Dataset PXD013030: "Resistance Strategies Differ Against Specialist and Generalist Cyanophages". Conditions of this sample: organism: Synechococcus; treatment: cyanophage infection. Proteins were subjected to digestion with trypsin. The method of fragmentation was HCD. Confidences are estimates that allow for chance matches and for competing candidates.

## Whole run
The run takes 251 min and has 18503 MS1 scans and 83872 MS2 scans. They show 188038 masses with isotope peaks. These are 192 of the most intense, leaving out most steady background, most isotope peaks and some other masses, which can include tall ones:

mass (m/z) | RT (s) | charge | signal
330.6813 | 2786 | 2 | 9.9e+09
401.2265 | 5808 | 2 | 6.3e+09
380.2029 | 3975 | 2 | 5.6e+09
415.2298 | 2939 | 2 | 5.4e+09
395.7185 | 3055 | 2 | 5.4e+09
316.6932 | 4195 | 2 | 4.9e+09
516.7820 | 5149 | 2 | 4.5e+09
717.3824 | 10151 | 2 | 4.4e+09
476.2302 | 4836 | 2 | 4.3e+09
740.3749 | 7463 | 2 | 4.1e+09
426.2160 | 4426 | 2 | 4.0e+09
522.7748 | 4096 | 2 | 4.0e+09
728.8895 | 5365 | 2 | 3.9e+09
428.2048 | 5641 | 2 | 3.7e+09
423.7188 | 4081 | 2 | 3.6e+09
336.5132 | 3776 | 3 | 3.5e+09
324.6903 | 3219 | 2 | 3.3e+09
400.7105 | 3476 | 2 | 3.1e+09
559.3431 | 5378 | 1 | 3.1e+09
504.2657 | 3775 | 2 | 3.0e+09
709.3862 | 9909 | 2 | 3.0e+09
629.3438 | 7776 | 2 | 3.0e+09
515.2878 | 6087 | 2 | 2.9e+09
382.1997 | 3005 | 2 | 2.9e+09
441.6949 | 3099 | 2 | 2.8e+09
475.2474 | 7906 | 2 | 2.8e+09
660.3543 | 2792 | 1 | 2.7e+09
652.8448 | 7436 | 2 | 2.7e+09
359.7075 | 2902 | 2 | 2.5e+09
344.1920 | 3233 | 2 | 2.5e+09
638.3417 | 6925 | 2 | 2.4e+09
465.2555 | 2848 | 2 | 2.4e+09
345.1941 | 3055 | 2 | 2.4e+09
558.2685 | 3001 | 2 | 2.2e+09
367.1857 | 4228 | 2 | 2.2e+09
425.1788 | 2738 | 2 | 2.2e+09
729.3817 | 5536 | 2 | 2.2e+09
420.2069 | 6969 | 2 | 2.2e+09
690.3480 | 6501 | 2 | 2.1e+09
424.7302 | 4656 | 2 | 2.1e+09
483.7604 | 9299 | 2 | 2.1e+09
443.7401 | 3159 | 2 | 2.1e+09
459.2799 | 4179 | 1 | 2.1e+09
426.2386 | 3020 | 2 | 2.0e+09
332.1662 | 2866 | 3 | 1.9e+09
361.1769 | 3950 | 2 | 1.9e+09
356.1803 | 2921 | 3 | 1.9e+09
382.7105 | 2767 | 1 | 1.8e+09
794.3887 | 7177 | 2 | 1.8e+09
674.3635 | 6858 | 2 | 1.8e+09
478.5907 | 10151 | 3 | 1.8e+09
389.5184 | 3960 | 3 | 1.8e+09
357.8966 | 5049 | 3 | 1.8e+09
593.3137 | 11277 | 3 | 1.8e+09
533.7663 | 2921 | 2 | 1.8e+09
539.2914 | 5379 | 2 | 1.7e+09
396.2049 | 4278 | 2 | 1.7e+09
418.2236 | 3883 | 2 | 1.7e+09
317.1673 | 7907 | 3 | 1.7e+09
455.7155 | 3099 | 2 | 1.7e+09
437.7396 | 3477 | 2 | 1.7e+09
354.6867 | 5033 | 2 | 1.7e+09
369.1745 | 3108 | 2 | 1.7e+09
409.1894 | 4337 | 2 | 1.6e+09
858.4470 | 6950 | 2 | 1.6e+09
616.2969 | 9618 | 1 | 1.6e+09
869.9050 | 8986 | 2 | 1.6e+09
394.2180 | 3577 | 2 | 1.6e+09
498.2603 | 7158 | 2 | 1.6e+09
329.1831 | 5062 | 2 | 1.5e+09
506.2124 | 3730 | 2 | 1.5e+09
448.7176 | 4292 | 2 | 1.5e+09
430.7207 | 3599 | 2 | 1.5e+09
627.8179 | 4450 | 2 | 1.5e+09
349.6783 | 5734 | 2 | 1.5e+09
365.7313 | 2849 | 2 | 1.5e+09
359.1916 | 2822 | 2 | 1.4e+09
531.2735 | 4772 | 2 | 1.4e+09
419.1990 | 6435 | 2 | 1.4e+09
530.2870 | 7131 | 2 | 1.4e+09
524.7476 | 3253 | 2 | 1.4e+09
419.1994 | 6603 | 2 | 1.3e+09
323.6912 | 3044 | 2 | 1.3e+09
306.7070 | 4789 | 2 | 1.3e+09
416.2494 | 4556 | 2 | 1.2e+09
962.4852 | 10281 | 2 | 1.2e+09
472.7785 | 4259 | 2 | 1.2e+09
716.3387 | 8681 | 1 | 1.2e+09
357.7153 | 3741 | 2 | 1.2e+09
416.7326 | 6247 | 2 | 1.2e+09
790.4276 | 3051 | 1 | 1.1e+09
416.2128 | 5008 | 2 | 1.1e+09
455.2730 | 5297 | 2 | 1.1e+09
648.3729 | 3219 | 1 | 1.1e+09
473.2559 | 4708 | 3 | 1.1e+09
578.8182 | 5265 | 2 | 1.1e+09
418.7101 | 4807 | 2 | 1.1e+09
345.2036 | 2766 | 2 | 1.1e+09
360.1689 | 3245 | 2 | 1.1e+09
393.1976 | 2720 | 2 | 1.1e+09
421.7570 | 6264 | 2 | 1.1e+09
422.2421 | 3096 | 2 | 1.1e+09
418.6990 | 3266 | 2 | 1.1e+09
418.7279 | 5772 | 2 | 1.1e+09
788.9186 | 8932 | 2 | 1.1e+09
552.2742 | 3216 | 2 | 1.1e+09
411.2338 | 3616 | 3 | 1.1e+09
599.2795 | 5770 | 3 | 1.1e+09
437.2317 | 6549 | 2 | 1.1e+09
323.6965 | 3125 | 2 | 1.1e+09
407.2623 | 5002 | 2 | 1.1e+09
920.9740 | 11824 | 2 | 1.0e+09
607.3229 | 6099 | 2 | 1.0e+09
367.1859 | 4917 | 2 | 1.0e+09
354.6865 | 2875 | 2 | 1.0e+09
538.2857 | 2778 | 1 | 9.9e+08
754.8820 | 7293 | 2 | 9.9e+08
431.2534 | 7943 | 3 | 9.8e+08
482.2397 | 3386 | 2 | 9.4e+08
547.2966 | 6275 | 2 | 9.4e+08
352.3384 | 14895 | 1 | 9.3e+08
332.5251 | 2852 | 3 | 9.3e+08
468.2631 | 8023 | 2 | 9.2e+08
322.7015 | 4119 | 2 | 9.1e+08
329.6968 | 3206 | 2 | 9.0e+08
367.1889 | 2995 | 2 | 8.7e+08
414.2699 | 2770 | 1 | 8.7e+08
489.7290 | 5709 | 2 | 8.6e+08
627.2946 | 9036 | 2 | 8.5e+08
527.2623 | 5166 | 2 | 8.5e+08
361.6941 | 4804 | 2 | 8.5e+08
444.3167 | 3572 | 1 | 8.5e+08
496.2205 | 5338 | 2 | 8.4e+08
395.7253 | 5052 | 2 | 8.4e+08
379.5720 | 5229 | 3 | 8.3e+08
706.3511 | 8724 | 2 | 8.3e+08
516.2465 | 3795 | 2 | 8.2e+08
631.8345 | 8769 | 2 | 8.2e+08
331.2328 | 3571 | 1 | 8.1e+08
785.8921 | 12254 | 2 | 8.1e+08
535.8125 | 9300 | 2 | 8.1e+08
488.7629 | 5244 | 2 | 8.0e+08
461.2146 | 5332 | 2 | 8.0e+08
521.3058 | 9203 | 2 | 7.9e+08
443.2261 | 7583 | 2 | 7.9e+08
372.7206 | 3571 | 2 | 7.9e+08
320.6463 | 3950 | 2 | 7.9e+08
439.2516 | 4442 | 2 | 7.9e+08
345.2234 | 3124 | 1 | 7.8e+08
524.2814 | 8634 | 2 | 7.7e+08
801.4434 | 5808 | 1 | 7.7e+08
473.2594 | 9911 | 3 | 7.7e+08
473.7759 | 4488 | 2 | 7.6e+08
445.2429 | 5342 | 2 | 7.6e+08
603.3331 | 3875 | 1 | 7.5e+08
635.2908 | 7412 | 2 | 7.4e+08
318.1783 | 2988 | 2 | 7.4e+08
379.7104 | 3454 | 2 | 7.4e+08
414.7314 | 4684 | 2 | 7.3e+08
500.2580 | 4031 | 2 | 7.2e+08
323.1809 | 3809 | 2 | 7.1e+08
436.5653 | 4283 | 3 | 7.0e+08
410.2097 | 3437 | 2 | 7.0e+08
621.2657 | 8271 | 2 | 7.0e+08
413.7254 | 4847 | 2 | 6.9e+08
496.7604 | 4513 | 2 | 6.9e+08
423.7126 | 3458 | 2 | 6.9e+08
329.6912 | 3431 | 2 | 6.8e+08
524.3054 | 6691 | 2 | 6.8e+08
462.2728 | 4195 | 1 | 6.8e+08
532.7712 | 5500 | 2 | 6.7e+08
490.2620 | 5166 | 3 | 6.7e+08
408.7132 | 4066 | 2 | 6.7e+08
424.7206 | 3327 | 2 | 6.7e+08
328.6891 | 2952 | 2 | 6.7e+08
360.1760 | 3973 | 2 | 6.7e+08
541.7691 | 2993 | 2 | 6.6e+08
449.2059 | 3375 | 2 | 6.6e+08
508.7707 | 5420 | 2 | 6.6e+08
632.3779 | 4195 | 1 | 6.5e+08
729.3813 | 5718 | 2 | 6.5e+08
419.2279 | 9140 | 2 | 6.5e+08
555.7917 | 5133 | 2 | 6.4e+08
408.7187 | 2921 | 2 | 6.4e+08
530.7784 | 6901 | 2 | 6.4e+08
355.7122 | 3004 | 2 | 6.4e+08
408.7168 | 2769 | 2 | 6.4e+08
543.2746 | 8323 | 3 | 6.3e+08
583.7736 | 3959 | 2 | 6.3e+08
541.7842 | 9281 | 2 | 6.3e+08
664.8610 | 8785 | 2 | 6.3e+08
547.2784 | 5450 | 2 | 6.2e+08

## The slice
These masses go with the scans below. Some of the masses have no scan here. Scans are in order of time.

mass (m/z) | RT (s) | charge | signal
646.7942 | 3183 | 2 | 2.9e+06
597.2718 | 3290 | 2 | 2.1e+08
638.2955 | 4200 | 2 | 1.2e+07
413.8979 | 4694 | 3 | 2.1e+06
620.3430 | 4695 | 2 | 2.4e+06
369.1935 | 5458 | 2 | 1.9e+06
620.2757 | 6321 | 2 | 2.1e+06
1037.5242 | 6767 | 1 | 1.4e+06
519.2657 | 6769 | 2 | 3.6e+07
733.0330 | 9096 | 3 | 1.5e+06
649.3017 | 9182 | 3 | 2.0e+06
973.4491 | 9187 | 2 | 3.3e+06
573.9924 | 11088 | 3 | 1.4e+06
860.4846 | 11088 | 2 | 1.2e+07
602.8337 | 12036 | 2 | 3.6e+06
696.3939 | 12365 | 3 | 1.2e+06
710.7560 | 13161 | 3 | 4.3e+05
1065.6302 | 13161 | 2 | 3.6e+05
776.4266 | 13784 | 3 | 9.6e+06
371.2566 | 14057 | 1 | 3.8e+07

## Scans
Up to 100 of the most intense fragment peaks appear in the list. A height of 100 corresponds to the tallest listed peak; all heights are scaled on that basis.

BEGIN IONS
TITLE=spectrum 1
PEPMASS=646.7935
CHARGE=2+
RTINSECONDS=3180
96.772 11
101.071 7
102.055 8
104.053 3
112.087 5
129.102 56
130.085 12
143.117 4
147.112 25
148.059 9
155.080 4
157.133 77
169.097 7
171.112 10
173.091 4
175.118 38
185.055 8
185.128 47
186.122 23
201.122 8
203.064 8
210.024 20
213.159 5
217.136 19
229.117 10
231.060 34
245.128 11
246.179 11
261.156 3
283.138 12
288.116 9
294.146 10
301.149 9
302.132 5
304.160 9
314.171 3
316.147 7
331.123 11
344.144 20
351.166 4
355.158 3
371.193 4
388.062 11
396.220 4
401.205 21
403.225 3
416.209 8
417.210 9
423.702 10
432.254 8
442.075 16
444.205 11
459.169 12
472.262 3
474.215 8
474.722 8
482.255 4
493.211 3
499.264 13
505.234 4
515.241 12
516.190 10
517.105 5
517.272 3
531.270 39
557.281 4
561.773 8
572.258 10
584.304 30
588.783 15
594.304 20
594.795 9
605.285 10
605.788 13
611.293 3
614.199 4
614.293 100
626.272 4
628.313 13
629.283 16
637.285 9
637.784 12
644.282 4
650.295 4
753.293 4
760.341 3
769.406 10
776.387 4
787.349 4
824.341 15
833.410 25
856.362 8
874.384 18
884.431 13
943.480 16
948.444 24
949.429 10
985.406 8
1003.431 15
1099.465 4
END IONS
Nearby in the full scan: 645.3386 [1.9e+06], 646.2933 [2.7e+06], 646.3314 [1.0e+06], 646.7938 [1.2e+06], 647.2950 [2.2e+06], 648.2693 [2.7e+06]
Peaks accounted for: 101.071 [immonium Q], 102.055 [immonium E], 104.053 [immonium M], 129.102 [y1-H2O], 130.085 [y1-NH3], 147.112 [y1], 203.064 [a2], 231.060 [b2], 294.146 [y2], 301.149 [int(DGK)], 316.147 [a3], 344.144 [b3], 355.158 [int(PEQ)], 417.210 [y7 2+], 459.169 [b4], 474.722 [y8 2+], 499.264 [y9-CH4SO 2+], 516.190 [b5], 531.270 [y9 2+], 584.304 [y5-CH4SO], 588.783 [y10 2+], 614.293 [prec-CH4SO 2+], 626.272 [b6-H2O], 637.285 [prec-H2O 2+], 637.784 [prec-NH3 2+], 644.282 [b6], 776.387 [y6], 833.410 [y7], 948.444 [y8]
Matches:
1. DDLDGKPEQM(ox)K selected as M+1, firm

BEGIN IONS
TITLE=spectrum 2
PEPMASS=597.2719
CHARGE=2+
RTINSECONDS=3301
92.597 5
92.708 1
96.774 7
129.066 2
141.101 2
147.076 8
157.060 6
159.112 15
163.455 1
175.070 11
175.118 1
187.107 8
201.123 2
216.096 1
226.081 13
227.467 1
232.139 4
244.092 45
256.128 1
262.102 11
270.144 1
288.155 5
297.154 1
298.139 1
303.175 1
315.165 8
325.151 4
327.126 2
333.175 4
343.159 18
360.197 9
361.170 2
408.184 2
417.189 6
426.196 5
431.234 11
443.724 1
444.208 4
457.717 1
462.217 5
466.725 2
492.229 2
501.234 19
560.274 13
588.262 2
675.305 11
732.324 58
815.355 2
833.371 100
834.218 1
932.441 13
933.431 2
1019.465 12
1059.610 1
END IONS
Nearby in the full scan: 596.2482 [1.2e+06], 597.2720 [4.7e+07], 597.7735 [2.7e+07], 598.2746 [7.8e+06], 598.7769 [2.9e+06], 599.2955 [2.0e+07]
Peaks accounted for: 129.066 [int(AG)], 147.076 [a2], 157.060 [b2-H2O], 159.112 [int(SV-CO)], 175.070 [b2], 175.118 [y1], 187.107 [int(SV)], 201.123 [int(VT)], 232.139 [y2], 244.092 [b3-H2O], 262.102 [b3], 270.144 [int(SVT-H2O)], 288.155 [int(SVT)], 303.175 [y3], 333.175 [a4], 343.159 [b4-H2O], 360.197 [y4], 361.170 [b4], 408.184 [y9-H2O 2+], 417.189 [y9 2+], 431.234 [y5], 444.208 [b5-H2O], 457.717 [y10-H2O 2+], 462.217 [b5], 466.725 [y10 2+], 560.274 [y6], 588.262 [prec-H2O 2+], 675.305 [y7], 732.324 [y8], 815.355 [y9-H2O], 833.371 [y9], 932.441 [y10], 1019.465 [y11]
Matches:
1. SSSVTGDEAGAGR, firm

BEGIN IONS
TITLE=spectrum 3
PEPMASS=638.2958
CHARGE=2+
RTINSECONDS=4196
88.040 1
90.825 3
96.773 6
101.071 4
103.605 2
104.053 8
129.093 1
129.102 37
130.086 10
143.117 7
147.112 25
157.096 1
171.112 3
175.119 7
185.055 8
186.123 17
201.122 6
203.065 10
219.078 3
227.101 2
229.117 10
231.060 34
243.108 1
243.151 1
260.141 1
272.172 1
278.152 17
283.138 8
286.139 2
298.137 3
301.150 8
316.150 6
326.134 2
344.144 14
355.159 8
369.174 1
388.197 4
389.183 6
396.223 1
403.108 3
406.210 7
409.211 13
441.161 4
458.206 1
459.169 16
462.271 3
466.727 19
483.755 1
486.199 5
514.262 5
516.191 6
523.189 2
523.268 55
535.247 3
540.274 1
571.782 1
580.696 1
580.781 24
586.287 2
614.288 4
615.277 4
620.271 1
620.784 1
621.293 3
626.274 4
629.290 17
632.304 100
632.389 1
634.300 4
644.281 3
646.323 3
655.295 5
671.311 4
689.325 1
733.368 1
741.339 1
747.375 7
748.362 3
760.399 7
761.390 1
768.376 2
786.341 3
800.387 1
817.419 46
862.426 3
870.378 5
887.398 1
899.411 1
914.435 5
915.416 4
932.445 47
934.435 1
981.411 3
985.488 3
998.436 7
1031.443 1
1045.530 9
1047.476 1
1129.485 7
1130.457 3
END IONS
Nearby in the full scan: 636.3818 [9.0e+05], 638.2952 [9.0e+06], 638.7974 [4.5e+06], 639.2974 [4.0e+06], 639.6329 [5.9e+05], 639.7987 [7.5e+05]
Peaks accounted for: 88.040 [a1], 101.071 [immonium Q], 104.053 [immonium M], 129.102 [y1-H2O], 130.086 [y1-NH3], 147.112 [y1], 186.123 [int(GK)], 201.122 [int(DL-CO)], 203.065 [a2], 227.101 [int(PE)], 229.117 [int(DL)], 231.060 [b2], 260.141 [y2-H2O], 278.152 [y2], 286.139 [int(LDG)], 301.150 [int(DGK)], 316.150 [a3], 326.134 [b3-H2O], 344.144 [b3], 355.159 [int(PEQ)], 388.197 [y3-H2O], 389.183 [y3-NH3], 406.210 [y3], 409.211 [y7 2+], 441.161 [b4-H2O], 459.169 [b4], 466.727 [y8 2+], 486.199 [int(PEQM)], 514.262 [y9-H2O 2+], 516.191 [b5], 523.268 [y9 2+], 535.247 [y4], 571.782 [y10-H2O 2+], 580.781 [y10 2+], 614.288 [y5-H2O], 615.277 [y5-NH3], 626.274 [b6-H2O], 629.290 [prec-H2O 2+], 632.304 [y5], 644.281 [b6], 741.339 [b7], 760.399 [y6], 800.387 [y7-NH3], 817.419 [y7], 870.378 [b8], 914.435 [y8-H2O], 915.416 [y8-NH3], 932.445 [y8], 981.411 [b9-NH3], 998.436 [b9], 1045.530 [y9], 1129.485 [b10]
Matches:
1. DDLDGKPEQMK, firm

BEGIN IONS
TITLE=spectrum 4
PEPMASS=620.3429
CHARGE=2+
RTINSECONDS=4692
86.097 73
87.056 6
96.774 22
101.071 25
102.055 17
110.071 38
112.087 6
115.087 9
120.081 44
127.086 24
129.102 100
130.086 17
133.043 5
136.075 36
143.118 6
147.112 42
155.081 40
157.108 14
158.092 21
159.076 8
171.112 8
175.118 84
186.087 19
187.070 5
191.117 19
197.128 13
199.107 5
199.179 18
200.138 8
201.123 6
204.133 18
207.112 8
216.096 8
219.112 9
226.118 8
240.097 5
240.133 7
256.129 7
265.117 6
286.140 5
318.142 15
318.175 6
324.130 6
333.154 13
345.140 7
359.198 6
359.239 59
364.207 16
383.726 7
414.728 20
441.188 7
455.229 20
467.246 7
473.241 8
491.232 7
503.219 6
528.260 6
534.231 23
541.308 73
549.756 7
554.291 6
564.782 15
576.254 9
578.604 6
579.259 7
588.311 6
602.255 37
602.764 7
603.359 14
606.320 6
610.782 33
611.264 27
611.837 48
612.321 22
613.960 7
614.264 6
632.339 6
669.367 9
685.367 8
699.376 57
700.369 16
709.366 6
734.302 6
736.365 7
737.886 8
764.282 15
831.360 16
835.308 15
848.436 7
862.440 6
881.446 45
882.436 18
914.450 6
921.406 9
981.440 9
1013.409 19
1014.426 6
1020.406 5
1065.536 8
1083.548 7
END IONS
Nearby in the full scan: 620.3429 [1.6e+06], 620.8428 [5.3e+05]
Peaks accounted for: 86.097 [immonium L/I], 101.071 [immonium Q], 112.087 [immonium R-NH3], 157.108 [y1-H2O], 158.092 [y1-NH3], 175.118 [y1], 286.140 [int(VAD)], 359.239 [y3], 541.308 [b5], 554.291 [y5-NH3], 669.367 [b6], 699.376 [y6], 881.446 [b8]
Matches:
1. RVVADQPDALR, good

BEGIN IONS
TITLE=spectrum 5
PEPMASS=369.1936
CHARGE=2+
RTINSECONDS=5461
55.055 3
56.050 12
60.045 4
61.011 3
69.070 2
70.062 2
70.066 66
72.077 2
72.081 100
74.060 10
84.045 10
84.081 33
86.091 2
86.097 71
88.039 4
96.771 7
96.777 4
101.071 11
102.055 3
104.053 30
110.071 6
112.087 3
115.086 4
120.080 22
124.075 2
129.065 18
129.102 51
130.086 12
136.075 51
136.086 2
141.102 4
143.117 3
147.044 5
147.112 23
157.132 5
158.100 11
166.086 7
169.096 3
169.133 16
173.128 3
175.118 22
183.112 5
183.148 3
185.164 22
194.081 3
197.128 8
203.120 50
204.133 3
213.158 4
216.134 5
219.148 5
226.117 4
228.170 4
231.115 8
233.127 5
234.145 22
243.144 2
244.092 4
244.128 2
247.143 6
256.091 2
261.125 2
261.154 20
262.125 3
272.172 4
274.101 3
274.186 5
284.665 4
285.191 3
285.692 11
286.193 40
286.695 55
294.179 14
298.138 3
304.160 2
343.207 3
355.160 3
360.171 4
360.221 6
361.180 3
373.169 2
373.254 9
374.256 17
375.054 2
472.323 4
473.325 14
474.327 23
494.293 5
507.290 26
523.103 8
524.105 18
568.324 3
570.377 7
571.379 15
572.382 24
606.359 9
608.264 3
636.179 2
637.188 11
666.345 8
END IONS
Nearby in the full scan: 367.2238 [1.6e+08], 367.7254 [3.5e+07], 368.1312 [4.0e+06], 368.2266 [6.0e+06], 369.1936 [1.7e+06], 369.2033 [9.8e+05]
Peaks accounted for: 72.081 [immonium V], 74.060 [immonium T], 84.081 [immonium K-NH3], 88.039 [immonium D], 101.071 [a2], 120.080 [immonium F], 129.065 [b2], 166.086 [y1], 244.092 [b3], 294.179 [y2], 494.293 [y4], 666.345 [y6]
Matches:
1. AGDTVKF, tentative

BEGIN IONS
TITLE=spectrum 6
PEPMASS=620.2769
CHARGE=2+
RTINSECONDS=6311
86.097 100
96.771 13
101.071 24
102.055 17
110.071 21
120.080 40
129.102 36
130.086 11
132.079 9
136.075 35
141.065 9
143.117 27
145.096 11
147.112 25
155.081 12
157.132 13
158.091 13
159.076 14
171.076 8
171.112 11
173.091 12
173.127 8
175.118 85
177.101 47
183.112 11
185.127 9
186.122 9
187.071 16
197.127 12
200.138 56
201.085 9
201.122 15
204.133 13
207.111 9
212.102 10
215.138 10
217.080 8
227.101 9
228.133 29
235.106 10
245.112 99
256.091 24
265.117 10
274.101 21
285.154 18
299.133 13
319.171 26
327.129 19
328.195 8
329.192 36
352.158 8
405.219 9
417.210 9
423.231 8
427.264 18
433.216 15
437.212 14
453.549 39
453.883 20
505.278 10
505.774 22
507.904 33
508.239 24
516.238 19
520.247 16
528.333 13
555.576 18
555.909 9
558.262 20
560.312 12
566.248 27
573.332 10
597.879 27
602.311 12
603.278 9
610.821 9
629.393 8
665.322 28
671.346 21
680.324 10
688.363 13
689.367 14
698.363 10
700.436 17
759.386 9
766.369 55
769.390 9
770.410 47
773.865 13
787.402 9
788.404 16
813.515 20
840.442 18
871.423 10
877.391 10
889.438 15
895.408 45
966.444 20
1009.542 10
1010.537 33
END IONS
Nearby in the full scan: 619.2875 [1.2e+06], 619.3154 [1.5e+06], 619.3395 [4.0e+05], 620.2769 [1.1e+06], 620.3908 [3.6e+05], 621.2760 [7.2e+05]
Peaks accounted for: 102.055 [immonium E], 120.080 [immonium F], 158.091 [y1-NH3], 175.118 [y1], 256.091 [b3-H2O], 274.101 [b3], 327.129 [b4-H2O], 437.212 [y3], 566.248 [y4], 665.322 [y5], 766.369 [y6], 877.391 [y7-H2O], 895.408 [y7], 966.444 [y8]
Matches:
1. GDTAETVEFDR, firm

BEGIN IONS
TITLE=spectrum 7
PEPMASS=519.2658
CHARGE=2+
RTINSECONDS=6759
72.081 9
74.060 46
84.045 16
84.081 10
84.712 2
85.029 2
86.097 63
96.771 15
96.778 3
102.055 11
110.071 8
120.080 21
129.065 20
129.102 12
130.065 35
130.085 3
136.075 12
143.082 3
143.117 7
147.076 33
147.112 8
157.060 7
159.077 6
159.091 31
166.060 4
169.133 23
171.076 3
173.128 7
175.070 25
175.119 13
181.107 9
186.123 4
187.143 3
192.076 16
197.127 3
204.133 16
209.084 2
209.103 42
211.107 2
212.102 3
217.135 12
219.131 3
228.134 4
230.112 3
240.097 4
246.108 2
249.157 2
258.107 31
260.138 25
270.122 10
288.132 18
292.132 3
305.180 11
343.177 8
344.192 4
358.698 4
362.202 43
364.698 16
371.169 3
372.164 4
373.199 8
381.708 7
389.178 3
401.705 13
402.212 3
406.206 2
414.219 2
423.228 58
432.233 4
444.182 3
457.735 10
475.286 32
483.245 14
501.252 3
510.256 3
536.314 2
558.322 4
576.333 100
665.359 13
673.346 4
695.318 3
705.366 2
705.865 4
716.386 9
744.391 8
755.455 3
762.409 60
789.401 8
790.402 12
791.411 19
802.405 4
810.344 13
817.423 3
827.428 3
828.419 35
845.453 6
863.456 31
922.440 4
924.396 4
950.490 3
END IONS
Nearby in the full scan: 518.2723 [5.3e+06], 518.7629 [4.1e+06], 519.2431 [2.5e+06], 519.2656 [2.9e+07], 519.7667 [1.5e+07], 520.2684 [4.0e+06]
Peaks accounted for: 74.060 [immonium T], 84.081 [immonium K-NH3], 86.097 [immonium L/I], 129.102 [y1-H2O], 130.085 [y1-NH3], 147.076 [a2], 147.112 [y1], 157.060 [b2-H2O], 159.077 [int(GT)], 159.091 [immonium W], 175.070 [b2], 186.123 [y2-H2O], 204.133 [y2], 258.107 [b3-H2O], 260.138 [int(TW-CO)], 270.122 [int(TW-H2O)], 288.132 [int(TW)], 305.180 [y3], 344.192 [y4-H2O], 362.202 [y4], 371.169 [int(TWT-H2O)], 373.199 [y7-NH3 2+], 381.708 [y7 2+], 389.178 [int(TWT)], 423.228 [y8-H2O 2+], 432.233 [y8 2+], 444.182 [b4-H2O], 475.286 [y5], 510.256 [prec-H2O 2+], 558.322 [y6-H2O], 576.333 [y6], 762.409 [y7], 845.453 [y8-H2O], 863.456 [y8], 950.490 [y9]
Matches:
1. SSTWTLGTGK, firm

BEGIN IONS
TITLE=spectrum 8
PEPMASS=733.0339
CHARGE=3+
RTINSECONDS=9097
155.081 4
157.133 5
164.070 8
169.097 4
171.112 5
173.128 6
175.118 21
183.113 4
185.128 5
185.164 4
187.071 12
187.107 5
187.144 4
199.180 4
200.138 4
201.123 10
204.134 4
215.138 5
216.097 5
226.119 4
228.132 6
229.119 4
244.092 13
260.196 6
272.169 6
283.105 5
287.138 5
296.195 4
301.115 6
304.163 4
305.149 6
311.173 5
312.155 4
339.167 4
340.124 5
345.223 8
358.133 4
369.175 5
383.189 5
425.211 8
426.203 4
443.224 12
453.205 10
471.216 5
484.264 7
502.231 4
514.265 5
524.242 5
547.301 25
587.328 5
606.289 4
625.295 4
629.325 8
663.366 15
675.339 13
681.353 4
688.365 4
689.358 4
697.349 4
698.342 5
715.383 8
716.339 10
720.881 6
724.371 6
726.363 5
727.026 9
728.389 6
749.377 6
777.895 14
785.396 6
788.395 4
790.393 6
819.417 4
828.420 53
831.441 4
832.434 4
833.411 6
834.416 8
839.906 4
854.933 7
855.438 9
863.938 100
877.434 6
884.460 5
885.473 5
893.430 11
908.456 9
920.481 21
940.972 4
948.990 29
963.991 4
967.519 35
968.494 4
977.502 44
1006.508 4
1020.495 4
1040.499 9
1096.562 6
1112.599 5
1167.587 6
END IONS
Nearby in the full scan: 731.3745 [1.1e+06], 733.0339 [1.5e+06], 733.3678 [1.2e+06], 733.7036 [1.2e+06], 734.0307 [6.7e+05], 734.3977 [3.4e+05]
Peaks accounted for: 157.133 [int(LA-CO)], 169.097 [int(SV-H2O)], 171.112 [int(GL)], 173.128 [int(VT-CO)], 183.113 [int(VT-H2O)], 185.128 [int(LA)], 187.071 [int(GE)], 187.107 [int(SV)], 201.123 [int(VT)], 204.134 [y3 2+], 216.097 [a3], 228.132 [int(GGL)], 244.092 [b3], 260.196 [y2], 283.105 [b4-H2O], 301.115 [b4], 340.124 [b5-H2O], 358.133 [b5], 443.224 [a6], 453.205 [b6-H2O], 471.216 [b6], 524.242 [b7-H2O], 625.295 [b8-H2O], 663.366 [y12 2+], 720.881 [y13 2+], 727.026 [prec-H2O 3+], 728.389 [y6], 777.895 [y14 2+], 819.417 [y15-H2O 2+], 828.420 [y15 2+], 854.933 [y16-H2O 2+], 855.438 [y16-NH3 2+], 863.938 [y16 2+], 920.481 [y17 2+], 948.990 [y18 2+], 968.494 [y19-H2O 2+], 977.502 [y19 2+], 1112.599 [y10]
Matches:
1. GGEGGLATNDGRPTSVTYGFLK, firm

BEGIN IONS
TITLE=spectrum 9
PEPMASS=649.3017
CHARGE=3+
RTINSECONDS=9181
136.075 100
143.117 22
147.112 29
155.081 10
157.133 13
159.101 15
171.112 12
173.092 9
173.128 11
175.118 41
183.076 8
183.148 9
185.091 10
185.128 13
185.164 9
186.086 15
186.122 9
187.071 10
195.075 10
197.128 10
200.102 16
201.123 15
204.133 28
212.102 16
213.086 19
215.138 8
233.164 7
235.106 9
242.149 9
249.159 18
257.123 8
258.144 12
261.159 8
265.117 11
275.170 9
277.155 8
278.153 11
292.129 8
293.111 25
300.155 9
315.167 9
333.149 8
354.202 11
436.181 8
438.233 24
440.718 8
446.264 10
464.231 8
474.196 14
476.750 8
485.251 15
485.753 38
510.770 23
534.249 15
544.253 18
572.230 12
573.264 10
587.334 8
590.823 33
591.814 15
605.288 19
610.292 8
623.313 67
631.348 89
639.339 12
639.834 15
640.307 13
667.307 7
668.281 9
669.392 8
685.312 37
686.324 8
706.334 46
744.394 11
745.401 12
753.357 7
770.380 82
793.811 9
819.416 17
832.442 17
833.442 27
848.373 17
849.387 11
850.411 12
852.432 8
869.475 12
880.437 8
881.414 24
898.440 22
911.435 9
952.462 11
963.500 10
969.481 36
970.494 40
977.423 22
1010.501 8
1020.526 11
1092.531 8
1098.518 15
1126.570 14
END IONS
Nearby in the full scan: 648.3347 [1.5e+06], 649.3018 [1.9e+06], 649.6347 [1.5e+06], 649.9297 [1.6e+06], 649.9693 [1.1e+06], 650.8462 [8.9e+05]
Peaks accounted for: 136.075 [immonium Y], 147.112 [y1], 257.123 [b3], 258.144 [y2-NH3], 275.170 [y2], 300.155 [int(DAL)], 438.233 [y3], 572.230 [b6], 623.313 [y5], 667.307 [b7-H2O], 668.281 [b7-NH3], 685.312 [b7], 753.357 [y6-NH3], 770.380 [y6], 848.373 [b8], 881.414 [y7-NH3], 898.440 [y7], 969.481 [y8], 977.423 [b9], 1098.518 [y9]
Matches:
1. AGQEDALYEAQFGQYQK, firm

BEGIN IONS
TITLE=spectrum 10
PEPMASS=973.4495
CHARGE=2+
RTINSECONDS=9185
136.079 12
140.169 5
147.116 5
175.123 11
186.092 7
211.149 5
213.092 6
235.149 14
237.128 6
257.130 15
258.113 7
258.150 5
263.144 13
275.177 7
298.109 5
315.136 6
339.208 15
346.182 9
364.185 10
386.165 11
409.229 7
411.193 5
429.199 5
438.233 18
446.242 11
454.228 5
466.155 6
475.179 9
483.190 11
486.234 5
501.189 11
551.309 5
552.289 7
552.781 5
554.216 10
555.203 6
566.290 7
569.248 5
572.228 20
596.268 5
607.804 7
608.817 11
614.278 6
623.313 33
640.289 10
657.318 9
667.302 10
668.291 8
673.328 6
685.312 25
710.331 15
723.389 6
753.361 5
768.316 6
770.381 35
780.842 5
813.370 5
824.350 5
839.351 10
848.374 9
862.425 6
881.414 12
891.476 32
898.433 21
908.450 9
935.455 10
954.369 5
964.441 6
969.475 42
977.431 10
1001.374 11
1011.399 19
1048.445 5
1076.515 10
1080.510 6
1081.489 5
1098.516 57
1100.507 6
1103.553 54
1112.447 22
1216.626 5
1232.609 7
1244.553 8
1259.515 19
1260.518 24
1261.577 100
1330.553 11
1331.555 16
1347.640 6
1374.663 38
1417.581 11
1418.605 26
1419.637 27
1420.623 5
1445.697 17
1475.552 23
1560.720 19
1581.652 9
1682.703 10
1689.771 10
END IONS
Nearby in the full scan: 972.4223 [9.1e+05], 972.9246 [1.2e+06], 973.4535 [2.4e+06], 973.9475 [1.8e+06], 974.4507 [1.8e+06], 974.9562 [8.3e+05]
Same neutral mass as scan 9, in a different charge state and at about the same time. Shared peaks include scan 9's b7, b8, y3, y5, y6, y7, y8 and y9.
Peaks accounted for: 386.165 [b4], 429.199 [int(EDAL)], 438.233 [y3], 501.189 [b5], 554.216 [b6-H2O], 555.203 [b6-NH3], 566.290 [y4], 572.228 [b6], 623.313 [y5], 657.318 [a7], 667.302 [b7-H2O], 668.291 [b7-NH3], 685.312 [b7], 753.361 [y6-NH3], 770.381 [y6], 848.374 [b8], 881.414 [y7-NH3], 898.433 [y7], 964.441 [prec-H2O 2+], 969.475 [y8], 1048.445 [b10], 1080.510 [y9-H2O], 1081.489 [y9-NH3], 1098.516 [y9], 1244.553 [y10-NH3], 1261.577 [y10], 1374.663 [y11], 1445.697 [y12], 1560.720 [y13], 1689.771 [y14]
Matches:
1. AGQEDALYEAQFGQYQK, firm

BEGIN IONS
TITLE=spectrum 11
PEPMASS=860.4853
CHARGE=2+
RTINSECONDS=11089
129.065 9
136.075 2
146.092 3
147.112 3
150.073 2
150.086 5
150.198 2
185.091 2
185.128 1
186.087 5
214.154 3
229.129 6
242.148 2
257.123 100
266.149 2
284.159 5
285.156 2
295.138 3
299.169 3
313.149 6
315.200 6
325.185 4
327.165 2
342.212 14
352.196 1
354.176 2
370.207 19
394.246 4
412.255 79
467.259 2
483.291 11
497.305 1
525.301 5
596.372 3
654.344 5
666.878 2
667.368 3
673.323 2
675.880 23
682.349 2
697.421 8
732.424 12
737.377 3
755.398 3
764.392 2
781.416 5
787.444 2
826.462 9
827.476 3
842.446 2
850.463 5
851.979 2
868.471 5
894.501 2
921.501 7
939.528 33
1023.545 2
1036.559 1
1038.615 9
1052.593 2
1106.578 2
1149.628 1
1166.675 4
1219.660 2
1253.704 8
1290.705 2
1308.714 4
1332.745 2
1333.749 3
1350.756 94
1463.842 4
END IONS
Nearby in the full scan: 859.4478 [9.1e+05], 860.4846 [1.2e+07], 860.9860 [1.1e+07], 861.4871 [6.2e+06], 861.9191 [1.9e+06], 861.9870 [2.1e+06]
Peaks accounted for: 129.065 [b2], 147.112 [y1], 185.091 [int(PS)], 185.128 [int(LA)], 186.087 [int(GQ)], 214.154 [int(QL-CO)], 229.129 [a3], 242.148 [int(QL)], 257.123 [b3], 266.149 [int(APP)], 295.138 [int(PSQ-H2O)], 299.169 [int(GQL)], 313.149 [int(PSQ)], 315.200 [y3], 342.212 [a4], 352.196 [b4-H2O], 370.207 [b4], 394.246 [y4-H2O], 412.255 [y4], 467.259 [b5], 483.291 [y5], 525.301 [int(PSQVL)], 596.372 [y6], 654.344 [int(PSQVLE)], 666.878 [y13-H2O 2+], 667.368 [y13-NH3 2+], 675.880 [y13 2+], 682.349 [b7], 697.421 [y7], 732.424 [y14 2+], 764.392 [b8-NH3], 781.416 [b8], 787.444 [y15-H2O 2+], 826.462 [y8], 894.501 [b9], 1023.545 [b10], 1038.615 [y10], 1106.578 [b11-H2O], 1166.675 [y11], 1219.660 [b12-H2O], 1253.704 [y12], 1290.705 [b13-H2O], 1308.714 [b13], 1332.745 [y13-H2O], 1333.749 [y13-H2O iso1], 1350.756 [y13], 1463.842 [y14]
Matches:
1. AGQLPSQVLETLAPPAK, firm

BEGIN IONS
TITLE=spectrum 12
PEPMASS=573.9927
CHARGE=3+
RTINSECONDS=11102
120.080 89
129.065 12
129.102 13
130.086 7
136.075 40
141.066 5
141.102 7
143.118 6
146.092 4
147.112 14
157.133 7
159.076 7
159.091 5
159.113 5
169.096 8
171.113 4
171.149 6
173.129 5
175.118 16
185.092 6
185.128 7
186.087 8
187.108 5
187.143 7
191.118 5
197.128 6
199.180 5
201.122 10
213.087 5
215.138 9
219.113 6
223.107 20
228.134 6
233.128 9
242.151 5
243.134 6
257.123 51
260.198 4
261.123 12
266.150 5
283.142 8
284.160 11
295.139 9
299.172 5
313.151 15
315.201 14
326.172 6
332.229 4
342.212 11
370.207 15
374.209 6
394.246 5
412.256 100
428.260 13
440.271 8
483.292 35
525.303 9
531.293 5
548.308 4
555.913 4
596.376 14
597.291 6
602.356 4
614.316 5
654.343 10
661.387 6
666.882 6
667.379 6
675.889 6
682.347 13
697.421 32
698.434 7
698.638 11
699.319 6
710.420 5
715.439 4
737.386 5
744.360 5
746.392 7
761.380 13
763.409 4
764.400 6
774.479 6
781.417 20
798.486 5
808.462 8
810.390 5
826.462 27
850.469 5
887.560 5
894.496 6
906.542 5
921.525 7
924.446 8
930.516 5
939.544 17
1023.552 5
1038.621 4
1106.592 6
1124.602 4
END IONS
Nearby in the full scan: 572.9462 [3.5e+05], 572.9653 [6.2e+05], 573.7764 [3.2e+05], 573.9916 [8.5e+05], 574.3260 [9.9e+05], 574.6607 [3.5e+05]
The same neutral mass as scan 11, at another charge and at about the same time. The peaks in common include that scan's y3, y4, y5, y6, y7, y8, y10 and y13 2+.
Peaks accounted for: 129.065 [b2], 129.102 [y1-H2O], 130.086 [y1-NH3], 141.102 [int(AP-CO)], 147.112 [y1], 157.133 [int(LA-CO)], 169.096 [int(AP)], 185.092 [int(PS)], 185.128 [int(LA)], 186.087 [int(GQ)], 187.143 [int(TL-CO)], 197.128 [int(TL-H2O)], 201.122 [y2-NH3], 215.138 [int(TL)], 228.134 [int(QV)], 242.151 [y5 2+], 243.134 [int(LE)], 257.123 [b3], 266.150 [int(APP)], 295.139 [int(PSQ-H2O)], 299.172 [int(GQL)], 313.151 [int(PSQ)], 315.201 [y3], 342.212 [a4], 370.207 [b4], 394.246 [y4-H2O], 412.256 [y4], 483.292 [y5], 525.303 [int(PSQVL)], 596.376 [y6], 654.343 [int(PSQVLE)], 666.882 [y13-H2O 2+], 667.379 [y13-NH3 2+], 675.889 [y13 2+], 682.347 [b7], 697.421 [y7], 763.409 [b8-H2O], 764.400 [b8-NH3], 781.417 [b8], 808.462 [y8-H2O], 826.462 [y8], 894.496 [b9], 921.525 [y9-H2O], 939.544 [y9], 1023.552 [b10], 1038.621 [y10], 1106.592 [b11-H2O], 1124.602 [b11]
Matches:
1. AGQLPSQVLETLAPPAK, firm

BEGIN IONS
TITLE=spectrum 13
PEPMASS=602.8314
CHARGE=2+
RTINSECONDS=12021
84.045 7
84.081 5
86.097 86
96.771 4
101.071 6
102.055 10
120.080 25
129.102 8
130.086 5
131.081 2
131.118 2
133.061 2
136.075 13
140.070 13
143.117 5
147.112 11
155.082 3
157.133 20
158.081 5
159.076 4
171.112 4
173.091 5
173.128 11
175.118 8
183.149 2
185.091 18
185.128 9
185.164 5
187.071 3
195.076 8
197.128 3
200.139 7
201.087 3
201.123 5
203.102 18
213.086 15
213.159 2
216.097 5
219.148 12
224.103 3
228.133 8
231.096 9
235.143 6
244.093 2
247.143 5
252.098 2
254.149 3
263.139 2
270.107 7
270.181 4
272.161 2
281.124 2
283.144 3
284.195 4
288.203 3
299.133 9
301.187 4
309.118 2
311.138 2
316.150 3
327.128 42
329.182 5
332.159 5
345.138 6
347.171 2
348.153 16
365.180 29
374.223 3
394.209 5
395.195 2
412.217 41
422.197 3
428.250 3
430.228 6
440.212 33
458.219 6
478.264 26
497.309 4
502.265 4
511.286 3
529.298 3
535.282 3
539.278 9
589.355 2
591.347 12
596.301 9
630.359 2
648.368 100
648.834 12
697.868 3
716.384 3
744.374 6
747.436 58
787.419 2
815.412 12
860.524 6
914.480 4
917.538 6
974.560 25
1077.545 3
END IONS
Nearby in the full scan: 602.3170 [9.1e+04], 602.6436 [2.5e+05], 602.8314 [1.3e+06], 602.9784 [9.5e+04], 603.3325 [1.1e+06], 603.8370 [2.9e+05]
Peaks accounted for: 84.045 [immonium E-H2O], 84.081 [immonium K-NH3], 86.097 [immonium L/I], 102.055 [a1], 129.102 [y1-H2O], 130.086 [y1-NH3], 131.081 [int(TG-CO)], 143.117 [int(GL-CO)], 147.112 [y1], 159.076 [int(TG)], 171.112 [int(GL)], 185.164 [int(LV-CO)], 203.102 [a2], 213.086 [b2-H2O], 213.159 [int(LV)], 216.097 [int(TGG)], 228.133 [int(GGL)], 231.096 [b2], 270.107 [b3-H2O], 270.181 [int(GLV)], 284.195 [int(GLI)], 327.128 [b4-H2O], 329.182 [int(TGGL)], 332.159 [int(IW(diox))], 345.138 [b4], 347.171 [y2-H2O], 348.153 [y2-NH3], 365.180 [y2], 374.223 [y6 2+], 430.228 [a5], 440.212 [b5-H2O], 458.219 [b5], 478.264 [y3], 502.265 [int(GLIW(diox))], 529.298 [y10-H2O 2+], 539.278 [b6-H2O], 591.347 [y4], 596.301 [b7-H2O], 648.368 [y5], 747.436 [y6], 860.524 [y7], 917.538 [y8], 974.560 [y9]
Matches:
1. ETGGLVGLIW(diox)K, good

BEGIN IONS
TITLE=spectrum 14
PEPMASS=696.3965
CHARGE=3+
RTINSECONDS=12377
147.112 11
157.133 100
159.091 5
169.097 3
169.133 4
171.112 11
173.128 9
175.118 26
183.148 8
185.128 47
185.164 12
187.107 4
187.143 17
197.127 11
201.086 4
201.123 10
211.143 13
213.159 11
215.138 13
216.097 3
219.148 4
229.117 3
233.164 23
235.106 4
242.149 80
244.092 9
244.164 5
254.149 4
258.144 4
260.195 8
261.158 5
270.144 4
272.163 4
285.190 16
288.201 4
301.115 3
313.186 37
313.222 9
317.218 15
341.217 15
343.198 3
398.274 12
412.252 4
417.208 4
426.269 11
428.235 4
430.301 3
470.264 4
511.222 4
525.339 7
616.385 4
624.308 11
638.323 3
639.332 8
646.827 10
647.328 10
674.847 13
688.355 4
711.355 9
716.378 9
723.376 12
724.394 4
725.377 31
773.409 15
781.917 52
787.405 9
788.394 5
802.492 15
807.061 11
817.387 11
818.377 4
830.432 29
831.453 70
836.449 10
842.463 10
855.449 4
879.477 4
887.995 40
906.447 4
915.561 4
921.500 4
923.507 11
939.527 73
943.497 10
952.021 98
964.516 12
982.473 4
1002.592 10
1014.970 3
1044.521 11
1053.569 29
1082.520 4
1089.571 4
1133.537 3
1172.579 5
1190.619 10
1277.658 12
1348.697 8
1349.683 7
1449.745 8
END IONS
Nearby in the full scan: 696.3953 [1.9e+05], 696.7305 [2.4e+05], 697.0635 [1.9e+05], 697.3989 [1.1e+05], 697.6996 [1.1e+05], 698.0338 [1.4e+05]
Peaks accounted for: 147.112 [y1], 157.133 [a2], 159.091 [immonium W], 171.112 [int(LG)], 185.128 [b2], 185.164 [int(LV-CO)], 187.143 [int(IT-CO)], 197.127 [int(IT-H2O)], 213.159 [int(LV)], 215.138 [int(IT)], 242.149 [b3], 260.195 [y2], 285.190 [a4], 313.186 [b4], 317.218 [y3], 341.217 [int(GALV)], 398.274 [a5], 426.269 [b5], 430.301 [y4], 470.264 [y8 2+], 525.339 [b6], 616.385 [y5], 639.332 [y11 2+], 674.847 [y12 2+], 716.378 [y13-H2O 2+], 725.377 [y13 2+], 773.409 [y14-NH3 2+], 781.917 [y14 2+], 831.453 [y15 2+], 842.463 [y7], 879.477 [y16-NH3 2+], 887.995 [y16 2+], 923.507 [y17 2+], 939.527 [y8], 943.497 [y18-NH3 2+], 952.021 [y18 2+], 1053.569 [y9], 1190.619 [y10], 1277.658 [y11], 1348.697 [y12], 1449.745 [y13]
Matches:
1. ALGALVITASHNPPEWLGLK, good

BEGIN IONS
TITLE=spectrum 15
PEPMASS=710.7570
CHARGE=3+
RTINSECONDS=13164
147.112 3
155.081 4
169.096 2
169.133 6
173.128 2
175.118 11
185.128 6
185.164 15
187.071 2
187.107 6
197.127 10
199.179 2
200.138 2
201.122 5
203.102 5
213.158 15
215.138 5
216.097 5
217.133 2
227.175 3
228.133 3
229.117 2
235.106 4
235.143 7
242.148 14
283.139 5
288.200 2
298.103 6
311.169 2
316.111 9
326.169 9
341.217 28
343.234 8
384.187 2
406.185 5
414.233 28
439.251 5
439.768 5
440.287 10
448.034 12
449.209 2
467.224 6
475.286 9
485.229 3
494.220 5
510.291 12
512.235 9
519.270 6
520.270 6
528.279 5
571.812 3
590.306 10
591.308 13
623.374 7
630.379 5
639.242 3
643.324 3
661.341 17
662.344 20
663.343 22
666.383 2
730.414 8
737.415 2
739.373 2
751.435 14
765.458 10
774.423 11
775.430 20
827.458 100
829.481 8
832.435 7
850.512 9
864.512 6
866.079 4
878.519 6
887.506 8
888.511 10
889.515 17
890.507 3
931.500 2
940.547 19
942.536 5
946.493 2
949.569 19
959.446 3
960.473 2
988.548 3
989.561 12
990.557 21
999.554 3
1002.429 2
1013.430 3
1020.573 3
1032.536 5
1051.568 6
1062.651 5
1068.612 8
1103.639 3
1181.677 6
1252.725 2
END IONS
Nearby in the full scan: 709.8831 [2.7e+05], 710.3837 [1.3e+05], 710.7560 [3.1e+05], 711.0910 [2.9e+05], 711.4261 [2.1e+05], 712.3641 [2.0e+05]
Peaks accounted for: 147.112 [y1], 185.164 [a2], 213.158 [b2], 283.139 [int(PGQ)], 326.169 [int(PVE)], 341.217 [b3], 343.234 [y3], 384.187 [int(PGQT)], 414.233 [y8 2+], 439.251 [int(PVEL)], 440.287 [b4], 510.291 [int(PVELA)], 623.374 [int(PVELAL)], 730.414 [y7], 765.458 [b7], 827.458 [y8], 878.519 [b8], 940.547 [y9], 949.569 [b9], 1051.568 [y10-NH3], 1062.651 [b10], 1068.612 [y10], 1181.677 [y11], 1252.725 [y12]
Matches:
1. VLQVPVELALQLPGQTTPVK, firm

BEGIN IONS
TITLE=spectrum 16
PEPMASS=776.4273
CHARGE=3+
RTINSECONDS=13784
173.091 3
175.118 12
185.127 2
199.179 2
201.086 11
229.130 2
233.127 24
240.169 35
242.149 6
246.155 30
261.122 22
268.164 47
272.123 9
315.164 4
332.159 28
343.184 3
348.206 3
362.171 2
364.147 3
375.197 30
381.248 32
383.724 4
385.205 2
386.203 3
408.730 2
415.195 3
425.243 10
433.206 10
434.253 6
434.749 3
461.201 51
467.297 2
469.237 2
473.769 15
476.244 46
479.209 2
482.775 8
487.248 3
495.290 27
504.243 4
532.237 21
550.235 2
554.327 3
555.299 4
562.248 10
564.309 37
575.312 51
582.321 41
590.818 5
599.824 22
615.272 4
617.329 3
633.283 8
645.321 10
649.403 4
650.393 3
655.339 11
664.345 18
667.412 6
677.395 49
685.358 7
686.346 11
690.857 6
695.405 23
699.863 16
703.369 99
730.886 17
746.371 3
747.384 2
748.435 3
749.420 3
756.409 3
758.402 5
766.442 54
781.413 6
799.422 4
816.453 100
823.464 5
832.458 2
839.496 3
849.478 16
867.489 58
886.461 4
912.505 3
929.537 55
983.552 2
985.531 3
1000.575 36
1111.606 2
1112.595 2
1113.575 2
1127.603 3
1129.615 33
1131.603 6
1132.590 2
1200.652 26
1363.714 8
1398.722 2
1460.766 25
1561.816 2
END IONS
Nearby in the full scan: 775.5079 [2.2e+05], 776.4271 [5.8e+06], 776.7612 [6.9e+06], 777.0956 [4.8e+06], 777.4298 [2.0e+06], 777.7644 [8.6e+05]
Peaks accounted for: 173.091 [int(AT)], 175.118 [y1], 185.127 [int(LA)], 201.086 [int(AE)], 229.130 [y2-NH3], 233.127 [int(PY-CO)], 240.169 [a2], 242.149 [int(LQ)], 246.155 [y2], 261.122 [int(PY)], 268.164 [b2], 272.123 [int(AEA)], 315.164 [int(LNS)], 332.159 [int(PYA)], 343.184 [y6-H2O 2+], 362.171 [int(TPY)], 364.147 [int(YAE)], 375.197 [y3], 381.248 [b3], 385.205 [int(AEAL)], 386.203 [int(NSLA)], 408.730 [y7 2+], 433.206 [int(ATPY)], 461.201 [int(PYAE)], 467.297 [a4], 476.244 [y4], 495.290 [b4], 532.237 [int(PYAEA)], 554.327 [a5], 564.309 [b5-H2O], 575.312 [y5], 582.321 [b5], 645.321 [int(PYAEAL)], 667.412 [a6], 677.395 [b6-H2O], 685.358 [y6-H2O], 686.346 [y6-NH3], 695.405 [b6], 703.369 [y6], 730.886 [y13 2+], 748.435 [b7-H2O], 749.420 [b7-NH3], 766.442 [b7], 781.413 [y14 2+], 799.422 [y7-NH3], 816.453 [y7], 839.496 [a8], 849.478 [b8-H2O], 867.489 [b8], 912.505 [y8-NH3], 929.537 [y8], 983.552 [y9-NH3], 1000.575 [y9], 1111.606 [y10-H2O], 1112.595 [y10-NH3], 1127.603 [b10], 1129.615 [y10], 1200.652 [y11], 1363.714 [y12], 1398.722 [b13], 1460.766 [y13], 1561.816 [y14]
Matches:
1. (cam)-PLLNSLATPYAEALLQVTEAR, speculative

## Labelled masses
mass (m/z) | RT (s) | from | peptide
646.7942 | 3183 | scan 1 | DDLDGKPEQM(ox)K selected as M+1
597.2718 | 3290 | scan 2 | SSSVTGDEAGAGR
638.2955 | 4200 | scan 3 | DDLDGKPEQMK
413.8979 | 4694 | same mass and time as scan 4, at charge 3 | RVVADQPDALR
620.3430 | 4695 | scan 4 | RVVADQPDALR
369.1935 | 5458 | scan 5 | AGDTVKF (only a guess)
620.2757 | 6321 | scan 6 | GDTAETVEFDR
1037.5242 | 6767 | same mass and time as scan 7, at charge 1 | SSTWTLGTGK
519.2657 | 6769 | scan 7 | SSTWTLGTGK
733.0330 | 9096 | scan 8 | GGEGGLATNDGRPTSVTYGFLK
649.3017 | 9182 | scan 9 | AGQEDALYEAQFGQYQK
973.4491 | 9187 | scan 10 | AGQEDALYEAQFGQYQK
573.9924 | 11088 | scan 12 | AGQLPSQVLETLAPPAK
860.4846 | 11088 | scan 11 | AGQLPSQVLETLAPPAK
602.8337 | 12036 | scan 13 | ETGGLVGLIW(diox)K
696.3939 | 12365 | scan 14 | ALGALVITASHNPPEWLGLK
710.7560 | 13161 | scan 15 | VLQVPVELALQLPGQTTPVK
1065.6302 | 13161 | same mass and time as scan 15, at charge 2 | VLQVPVELALQLPGQTTPVK
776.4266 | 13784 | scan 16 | (cam)-PLLNSLATPYAEALLQVTEAR (only a guess)
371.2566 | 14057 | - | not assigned